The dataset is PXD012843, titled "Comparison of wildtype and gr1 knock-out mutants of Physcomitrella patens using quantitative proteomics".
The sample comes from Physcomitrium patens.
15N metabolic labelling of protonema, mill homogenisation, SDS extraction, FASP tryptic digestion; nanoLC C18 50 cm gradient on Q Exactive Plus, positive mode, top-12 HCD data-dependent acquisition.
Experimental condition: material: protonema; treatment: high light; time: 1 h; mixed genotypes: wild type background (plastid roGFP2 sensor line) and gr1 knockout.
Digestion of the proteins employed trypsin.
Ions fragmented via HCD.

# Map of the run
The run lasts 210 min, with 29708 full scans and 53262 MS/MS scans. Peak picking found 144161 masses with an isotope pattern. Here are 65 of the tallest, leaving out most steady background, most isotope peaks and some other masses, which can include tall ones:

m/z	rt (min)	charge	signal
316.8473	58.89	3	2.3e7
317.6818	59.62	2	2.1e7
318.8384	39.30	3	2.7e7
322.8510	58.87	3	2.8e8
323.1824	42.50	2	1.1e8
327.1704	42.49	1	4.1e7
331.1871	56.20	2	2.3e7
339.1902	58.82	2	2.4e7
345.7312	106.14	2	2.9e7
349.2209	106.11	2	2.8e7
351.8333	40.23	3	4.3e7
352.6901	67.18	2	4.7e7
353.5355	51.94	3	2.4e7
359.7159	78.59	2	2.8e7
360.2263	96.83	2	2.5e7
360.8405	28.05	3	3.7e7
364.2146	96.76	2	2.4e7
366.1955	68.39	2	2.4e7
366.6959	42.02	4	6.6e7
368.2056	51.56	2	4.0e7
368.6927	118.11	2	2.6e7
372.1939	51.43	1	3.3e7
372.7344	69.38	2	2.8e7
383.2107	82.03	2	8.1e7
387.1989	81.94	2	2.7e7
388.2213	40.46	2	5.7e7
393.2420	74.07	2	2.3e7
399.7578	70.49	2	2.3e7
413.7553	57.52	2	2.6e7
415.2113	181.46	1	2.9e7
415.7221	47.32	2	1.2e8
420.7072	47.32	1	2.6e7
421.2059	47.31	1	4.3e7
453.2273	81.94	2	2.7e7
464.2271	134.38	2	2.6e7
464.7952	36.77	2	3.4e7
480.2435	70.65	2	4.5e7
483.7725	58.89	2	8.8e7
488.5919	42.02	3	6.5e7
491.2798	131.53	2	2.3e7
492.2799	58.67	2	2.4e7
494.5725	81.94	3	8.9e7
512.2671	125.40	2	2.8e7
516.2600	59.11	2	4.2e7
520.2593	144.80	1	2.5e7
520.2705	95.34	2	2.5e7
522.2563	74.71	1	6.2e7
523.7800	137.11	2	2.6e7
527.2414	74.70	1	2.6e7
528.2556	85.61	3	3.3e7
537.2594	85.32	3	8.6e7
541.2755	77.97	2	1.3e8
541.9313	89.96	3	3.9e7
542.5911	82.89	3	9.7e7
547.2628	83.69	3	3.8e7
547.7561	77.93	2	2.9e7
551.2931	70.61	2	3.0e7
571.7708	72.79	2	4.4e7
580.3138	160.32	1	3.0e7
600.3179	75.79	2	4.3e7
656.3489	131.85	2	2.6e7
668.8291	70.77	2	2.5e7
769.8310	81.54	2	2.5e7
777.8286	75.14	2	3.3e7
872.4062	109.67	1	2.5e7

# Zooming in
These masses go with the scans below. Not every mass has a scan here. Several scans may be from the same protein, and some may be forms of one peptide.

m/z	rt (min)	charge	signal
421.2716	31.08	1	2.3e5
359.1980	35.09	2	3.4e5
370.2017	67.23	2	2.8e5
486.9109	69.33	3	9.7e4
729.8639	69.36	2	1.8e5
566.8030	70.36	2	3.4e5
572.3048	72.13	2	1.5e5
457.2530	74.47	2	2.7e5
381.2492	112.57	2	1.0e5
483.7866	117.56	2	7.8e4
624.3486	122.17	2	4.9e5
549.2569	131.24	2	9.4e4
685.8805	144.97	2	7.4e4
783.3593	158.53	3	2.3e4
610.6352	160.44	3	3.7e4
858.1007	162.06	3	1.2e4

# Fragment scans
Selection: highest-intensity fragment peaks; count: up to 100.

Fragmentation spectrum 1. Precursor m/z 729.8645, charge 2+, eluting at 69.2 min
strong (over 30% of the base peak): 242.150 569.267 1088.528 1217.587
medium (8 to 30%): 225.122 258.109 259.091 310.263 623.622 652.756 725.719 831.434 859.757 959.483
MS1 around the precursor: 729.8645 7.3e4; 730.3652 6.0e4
Ranking: {"IQEEQSNLVNER": "90%"}
What each peak is:
| m/z | ion |
|---|---|
| 225.122 | b2-NH3 |
| 242.150 | b2 |
| 258.109 | QE internal |
| 259.091 | EE internal |
| 831.434 | y7 |
| 959.483 | y8 |
| 1088.528 | y9 |
| 1217.587 | y10 |

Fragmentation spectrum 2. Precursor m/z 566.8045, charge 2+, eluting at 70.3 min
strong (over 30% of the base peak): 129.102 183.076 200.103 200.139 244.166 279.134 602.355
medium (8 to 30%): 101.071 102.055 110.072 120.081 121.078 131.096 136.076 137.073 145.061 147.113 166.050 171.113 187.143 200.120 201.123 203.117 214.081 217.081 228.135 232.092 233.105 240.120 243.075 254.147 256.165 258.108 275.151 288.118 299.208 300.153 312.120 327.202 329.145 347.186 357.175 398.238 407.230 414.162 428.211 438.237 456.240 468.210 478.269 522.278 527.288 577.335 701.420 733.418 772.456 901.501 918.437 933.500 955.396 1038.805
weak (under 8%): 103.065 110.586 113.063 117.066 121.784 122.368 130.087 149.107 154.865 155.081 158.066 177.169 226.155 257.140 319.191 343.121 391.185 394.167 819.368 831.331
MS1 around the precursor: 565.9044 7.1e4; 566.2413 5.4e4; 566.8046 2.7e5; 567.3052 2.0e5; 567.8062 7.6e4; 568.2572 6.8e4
Ranking: {"AQEAGVVAKPY": "99%"}
What each peak is:
| m/z | ion |
|---|---|
| 101.071 | imm(Q) |
| 102.055 | imm(E) |
| 136.076 | imm(Y) |
| 183.076 | b2-NH3 |
| 200.103 | b2 |
| 228.135 | AGV internal |
| 256.165 | GVV internal |
| 258.108 | EAG internal |
| 279.134 | y2 |
| 299.208 | VAK internal |
| 312.120 | b3-NH3 |
| 327.202 | AGVV internal |
| 329.145 | b3 |
| 357.175 | EAGV internal |
| 407.230 | y3 |
| 478.269 | y4 |
| 522.278 | y10-H2O^2+ |
| 577.335 | y5 |
| 733.418 | y7 |
| 933.500 | y9 |

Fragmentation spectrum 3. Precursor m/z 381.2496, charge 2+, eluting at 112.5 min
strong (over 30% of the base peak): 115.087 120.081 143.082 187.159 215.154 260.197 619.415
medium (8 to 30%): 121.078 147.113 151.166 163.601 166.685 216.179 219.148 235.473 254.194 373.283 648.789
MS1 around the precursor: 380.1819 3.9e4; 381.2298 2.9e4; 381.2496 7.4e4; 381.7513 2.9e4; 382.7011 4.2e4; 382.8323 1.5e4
Ranking: {"AAFVILK": "75%"}
What each peak is:
| m/z | ion |
|---|---|
| 115.087 | a2 |
| 120.081 | imm(F) |
| 143.082 | b2 |
| 147.113 | y1 |
| 260.197 | y2 |
| 373.283 | y3 |
| 619.415 | y5 |

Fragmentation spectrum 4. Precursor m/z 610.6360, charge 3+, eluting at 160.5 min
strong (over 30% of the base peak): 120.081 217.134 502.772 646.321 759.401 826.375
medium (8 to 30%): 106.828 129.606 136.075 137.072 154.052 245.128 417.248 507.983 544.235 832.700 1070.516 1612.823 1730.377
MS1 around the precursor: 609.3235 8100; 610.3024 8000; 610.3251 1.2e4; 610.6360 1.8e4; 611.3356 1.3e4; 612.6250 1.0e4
Ranking: {"SHPEDFLPFIGGDLER as its M+1 isotope": "90%"}
What each peak is:
| m/z | ion |
|---|---|
| 120.081 | imm(F) |
| 217.134 | PF-CO internal |
| 245.128 | PF internal |
| 417.248 | y3 |
| 646.321 | y6 |
| 759.401 | y7 |
| 826.375 | b7 |
| 1070.516 | b9 |

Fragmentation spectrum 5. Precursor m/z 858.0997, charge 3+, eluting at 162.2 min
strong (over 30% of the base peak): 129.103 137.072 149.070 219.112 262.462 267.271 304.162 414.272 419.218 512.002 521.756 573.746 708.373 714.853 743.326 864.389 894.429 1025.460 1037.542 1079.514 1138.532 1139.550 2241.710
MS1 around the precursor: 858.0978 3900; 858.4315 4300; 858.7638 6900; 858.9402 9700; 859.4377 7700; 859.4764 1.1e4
Ranking: {"AFYGKEEAEIIGLANAGEYLQER as its M+1 isotope": "90%"}
What each peak is:
| m/z | ion |
|---|---|
| 219.112 | b2 |
| 304.162 | y2 |
| 708.373 | y5 |
| 894.429 | y7 |
| 1025.460 | b9 |
| 1079.514 | y9 |
| 1138.532 | b10 |

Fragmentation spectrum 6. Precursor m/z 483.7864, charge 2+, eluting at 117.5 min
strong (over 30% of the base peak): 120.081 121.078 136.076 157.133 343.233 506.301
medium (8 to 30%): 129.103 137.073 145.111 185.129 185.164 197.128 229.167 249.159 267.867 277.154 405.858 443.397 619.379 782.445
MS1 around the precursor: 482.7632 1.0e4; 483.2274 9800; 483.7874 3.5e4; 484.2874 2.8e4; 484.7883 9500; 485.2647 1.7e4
Ranking: {"ALYIYPVK": "99%"}
What each peak is:
| m/z | ion |
|---|---|
| 129.103 | y1-H2O |
| 136.076 | imm(Y) |
| 157.133 | a2 |
| 185.129 | b2 |
| 197.128 | PV internal |
| 249.159 | LY-CO internal |
| 277.154 | LY internal |
| 343.233 | y3 |
| 506.301 | y4 |
| 619.379 | y5 |
| 782.445 | y6 |

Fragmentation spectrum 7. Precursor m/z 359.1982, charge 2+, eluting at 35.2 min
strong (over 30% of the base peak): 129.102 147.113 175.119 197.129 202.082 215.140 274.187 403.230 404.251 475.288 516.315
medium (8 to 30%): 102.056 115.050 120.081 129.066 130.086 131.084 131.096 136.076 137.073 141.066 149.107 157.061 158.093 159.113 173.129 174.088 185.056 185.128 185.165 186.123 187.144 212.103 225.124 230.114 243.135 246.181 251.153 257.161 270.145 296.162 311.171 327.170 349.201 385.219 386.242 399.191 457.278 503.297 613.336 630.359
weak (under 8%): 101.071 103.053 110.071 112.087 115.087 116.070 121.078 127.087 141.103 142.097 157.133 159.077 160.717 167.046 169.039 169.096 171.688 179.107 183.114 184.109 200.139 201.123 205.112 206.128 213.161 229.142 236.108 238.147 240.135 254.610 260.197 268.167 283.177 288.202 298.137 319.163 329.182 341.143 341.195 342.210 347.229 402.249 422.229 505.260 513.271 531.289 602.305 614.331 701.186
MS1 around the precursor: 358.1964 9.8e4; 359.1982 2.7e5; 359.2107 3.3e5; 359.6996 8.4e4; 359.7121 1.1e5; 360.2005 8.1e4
Ranking: {"GGSLEVR": "60%"}
What each peak is:
| m/z | ion |
|---|---|
| 102.056 | imm(E) |
| 112.087 | imm(R-NH3) |
| 115.050 | b2 |
| 158.093 | y1-NH3 |
| 174.088 | a3 |
| 175.119 | y1 |
| 202.082 | b3 |
| 257.161 | y2-NH3 |
| 274.187 | y2 |
| 385.219 | y3-H2O |
| 403.230 | y3 |
| 516.315 | y4 |

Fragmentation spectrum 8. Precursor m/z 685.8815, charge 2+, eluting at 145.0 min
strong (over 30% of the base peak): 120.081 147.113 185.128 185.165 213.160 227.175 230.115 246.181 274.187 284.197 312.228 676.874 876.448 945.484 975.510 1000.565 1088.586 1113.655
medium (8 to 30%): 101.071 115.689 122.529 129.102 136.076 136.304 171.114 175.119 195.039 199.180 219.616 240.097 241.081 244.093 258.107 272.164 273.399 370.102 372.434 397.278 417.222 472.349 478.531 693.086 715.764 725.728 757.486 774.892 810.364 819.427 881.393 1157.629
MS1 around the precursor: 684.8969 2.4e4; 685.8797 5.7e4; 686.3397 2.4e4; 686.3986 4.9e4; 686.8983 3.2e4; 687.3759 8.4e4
Ranking: {"QEIDQAVDILVK": "90%"}
What each peak is:
| m/z | ion |
|---|---|
| 101.071 | a1 |
| 129.102 | y1-H2O |
| 147.113 | y1 |
| 230.115 | a2 |
| 240.097 | b2-H2O |
| 241.081 | b2-NH3 |
| 246.181 | y2 |
| 258.107 | b2 |
| 472.349 | y4 |
| 676.874 | precursor-H2O^2+ |
| 757.486 | y7 |
| 881.393 | b8-H2O |
| 1000.565 | y9 |
| 1113.655 | y10 |
Further peaks fit a co-eluting peptide: IAVLVGTITDDVR, 2+, precursor 686.40. Ions: y1 175.119, b2 185.128, y2 274.187, b3 284.197, b4 397.278, y8 876.448, y9 975.510

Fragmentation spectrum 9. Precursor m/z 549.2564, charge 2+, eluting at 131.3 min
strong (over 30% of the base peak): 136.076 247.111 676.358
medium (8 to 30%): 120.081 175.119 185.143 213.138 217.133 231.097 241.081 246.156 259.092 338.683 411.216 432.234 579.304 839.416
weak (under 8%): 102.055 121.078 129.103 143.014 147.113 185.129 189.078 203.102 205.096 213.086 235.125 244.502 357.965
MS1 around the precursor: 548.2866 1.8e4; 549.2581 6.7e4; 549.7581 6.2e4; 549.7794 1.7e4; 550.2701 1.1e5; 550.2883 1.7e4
Ranking: {"EEYPFWAR": "99%"}
What each peak is:
| m/z | ion |
|---|---|
| 102.055 | a1 |
| 120.081 | imm(F) |
| 136.076 | imm(Y) |
| 175.119 | y1 |
| 231.097 | a2 |
| 241.081 | b2-H2O |
| 246.156 | y2 |
| 259.092 | b2 |
| 338.683 | y5^2+ |
| 432.234 | y3 |
| 579.304 | y4 |
| 676.358 | y5 |
| 839.416 | y6 |

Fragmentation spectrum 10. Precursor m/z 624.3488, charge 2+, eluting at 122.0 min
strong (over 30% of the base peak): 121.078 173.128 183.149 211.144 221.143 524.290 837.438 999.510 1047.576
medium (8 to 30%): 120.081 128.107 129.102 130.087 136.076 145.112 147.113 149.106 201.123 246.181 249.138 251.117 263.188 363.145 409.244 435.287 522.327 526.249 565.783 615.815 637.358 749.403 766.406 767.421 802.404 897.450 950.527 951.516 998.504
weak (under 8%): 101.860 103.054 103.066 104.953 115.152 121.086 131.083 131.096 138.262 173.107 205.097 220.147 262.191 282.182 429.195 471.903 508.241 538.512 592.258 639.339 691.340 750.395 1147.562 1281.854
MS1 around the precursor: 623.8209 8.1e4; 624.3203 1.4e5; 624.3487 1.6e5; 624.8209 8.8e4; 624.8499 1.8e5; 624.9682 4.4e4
Ranking: {"VTPIAEDIYVK": "99%"}
What each peak is:
| m/z | ion |
|---|---|
| 129.102 | y1-H2O |
| 130.087 | y1-NH3 |
| 136.076 | imm(Y) |
| 147.113 | y1 |
| 173.128 | a2 |
| 201.123 | b2 |
| 246.181 | y2 |
| 282.182 | PIA internal |
| 409.244 | y3 |
| 429.195 | IAED internal |
| 522.327 | y4 |
| 524.290 | y9^2+ |
| 526.249 | PIAED internal |
| 637.358 | y5 |
| 639.339 | PIAEDI internal |
| 766.406 | y6 |
| 837.438 | y7 |
| 950.527 | y8 |
| 1047.576 | y9 |

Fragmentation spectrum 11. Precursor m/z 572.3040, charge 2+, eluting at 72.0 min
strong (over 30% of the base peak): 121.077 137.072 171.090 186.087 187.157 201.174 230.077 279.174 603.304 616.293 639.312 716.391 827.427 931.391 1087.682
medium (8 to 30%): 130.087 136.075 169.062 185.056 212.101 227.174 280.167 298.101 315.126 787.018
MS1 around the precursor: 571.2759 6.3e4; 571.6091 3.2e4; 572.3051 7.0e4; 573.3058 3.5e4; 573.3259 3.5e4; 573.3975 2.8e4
Ranking: {"ANELLQEAQK": "90%"}
What each peak is:
| m/z | ion |
|---|---|
| 130.087 | y1-NH3 |
| 169.062 | b2-NH3 |
| 186.087 | b2 |
| 298.101 | b3-NH3 |
| 315.126 | b3 |
| 603.304 | y5 |
| 716.391 | y6 |

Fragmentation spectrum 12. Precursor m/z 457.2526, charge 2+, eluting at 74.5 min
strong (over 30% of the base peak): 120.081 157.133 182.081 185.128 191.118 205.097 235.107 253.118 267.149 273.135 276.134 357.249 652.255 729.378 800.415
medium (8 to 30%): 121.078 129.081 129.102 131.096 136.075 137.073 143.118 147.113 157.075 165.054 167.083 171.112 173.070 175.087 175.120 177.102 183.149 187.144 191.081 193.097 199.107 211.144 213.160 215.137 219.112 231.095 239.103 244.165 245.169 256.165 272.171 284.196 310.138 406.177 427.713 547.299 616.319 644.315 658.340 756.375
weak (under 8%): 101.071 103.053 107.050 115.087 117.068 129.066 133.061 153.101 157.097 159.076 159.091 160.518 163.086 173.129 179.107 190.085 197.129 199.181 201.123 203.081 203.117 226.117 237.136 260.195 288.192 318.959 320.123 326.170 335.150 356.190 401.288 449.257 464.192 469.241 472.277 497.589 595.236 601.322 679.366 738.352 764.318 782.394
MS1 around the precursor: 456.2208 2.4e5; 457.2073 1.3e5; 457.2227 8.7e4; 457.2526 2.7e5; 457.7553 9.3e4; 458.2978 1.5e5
Ranking: {"LAAGEDPLK": "99%"}
What each peak is:
| m/z | ion |
|---|---|
| 129.102 | y1-H2O |
| 147.113 | y1 |
| 157.133 | a2 |
| 185.128 | b2 |
| 256.165 | b3 |
| 260.195 | y2 |
| 326.170 | DPL internal |
| 356.190 | y7-H2O^2+ |
| 357.249 | y3 |
| 472.277 | y4 |
| 601.322 | y5 |
| 658.340 | y6 |
| 729.378 | y7 |
| 800.415 | y8 |
Further peaks fit a co-eluting peptide: DFGMEC[Carbamidomethyl]R, 2+, precursor 457.68. Ions: y1 175.120, b3 320.123, y2 335.150, y3 464.192, y4 595.236, y5 652.255

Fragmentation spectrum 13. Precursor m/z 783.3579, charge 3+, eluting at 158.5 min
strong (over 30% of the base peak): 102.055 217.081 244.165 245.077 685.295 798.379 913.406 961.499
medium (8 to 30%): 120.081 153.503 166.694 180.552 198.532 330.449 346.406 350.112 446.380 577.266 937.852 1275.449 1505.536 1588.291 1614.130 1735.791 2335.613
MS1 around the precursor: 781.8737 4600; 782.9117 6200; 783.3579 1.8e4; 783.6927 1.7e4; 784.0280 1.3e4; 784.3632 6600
Ranking: {"VHFGDELDTDEEGGDLDFLPK": "90%"}
What each peak is:
| m/z | ion |
|---|---|
| 102.055 | imm(E) |
| 120.081 | imm(F) |
| 244.165 | y2 |
| 685.295 | b6 |
| 798.379 | b7 |
| 913.406 | b8 |
| 961.499 | y9 |

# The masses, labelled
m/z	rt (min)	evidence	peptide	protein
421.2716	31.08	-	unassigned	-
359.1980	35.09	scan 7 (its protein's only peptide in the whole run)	GGSLEVR (uncertain)	UDP-glucuronate 4-epimerase (A0A7I4C034), if the peptide is right (rests on one peptide)
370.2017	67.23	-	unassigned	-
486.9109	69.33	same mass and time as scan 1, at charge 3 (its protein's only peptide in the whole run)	IQEEQSNLVNER	OTU domain-containing protein (A9SIR2) (rests on one peptide)
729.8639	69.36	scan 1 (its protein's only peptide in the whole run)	IQEEQSNLVNER	OTU domain-containing protein (A9SIR2) (rests on one peptide)
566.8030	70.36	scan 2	AQEAGVVAKPY	Uncharacterized protein (A9SRQ5)
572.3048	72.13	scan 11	ANELLQEAQK	Uncharacterized protein (A9SRQ5)
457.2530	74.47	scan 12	LAAGEDPLK	3,4-dihydroxy-2-butanone kinase (A0A2K1JZL8)
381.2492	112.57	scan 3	AAFVILK (uncertain)	3,4-dihydroxy-2-butanone kinase (A0A2K1JZL8), if the peptide is right
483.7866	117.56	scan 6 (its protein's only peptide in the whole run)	ALYIYPVK	MOSC domain-containing protein (A0A2K1IU42) (rests on one peptide)
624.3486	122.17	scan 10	VTPIAEDIYVK	Uncharacterized protein (A9SRQ5)
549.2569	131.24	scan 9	EEYPFWAR	Uncharacterized protein (A9RAW3)
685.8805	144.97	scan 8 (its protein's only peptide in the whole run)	QEIDQAVDILVK	Uncharacterized protein (A9TZ98) (rests on one peptide)
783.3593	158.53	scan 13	VHFGDELDTDEEGGDLDFLPK	Uncharacterized protein (A9RAW3)
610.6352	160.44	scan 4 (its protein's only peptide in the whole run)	SHPEDFLPFIGGDLER as its M+1 isotope	OTU domain-containing protein (A9SIR2) (rests on one peptide)
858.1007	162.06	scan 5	AFYGKEEAEIIGLANAGEYLQER as its M+1 isotope	Uncharacterized protein (A9RAW3)

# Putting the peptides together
- Scans 1 and 4: 2 peptides of OTU domain-containing protein (LOC112292741, A9SIR2). These scans cover residues 144-155 and 216-231 of its 319 residues.
- Scans 2, 10 and 11: 3 peptides of Uncharacterized protein (PHYPA_023596, A9SRQ5). These scans cover residues 264-274, 286-296 and 326-335 of its 338 residues.
- Scans 5, 9 and 13: 3 peptides of Uncharacterized protein (LOC112278401, A9RAW3). These scans cover residues 44-64, 139-146 and 318-340 of its 534 residues.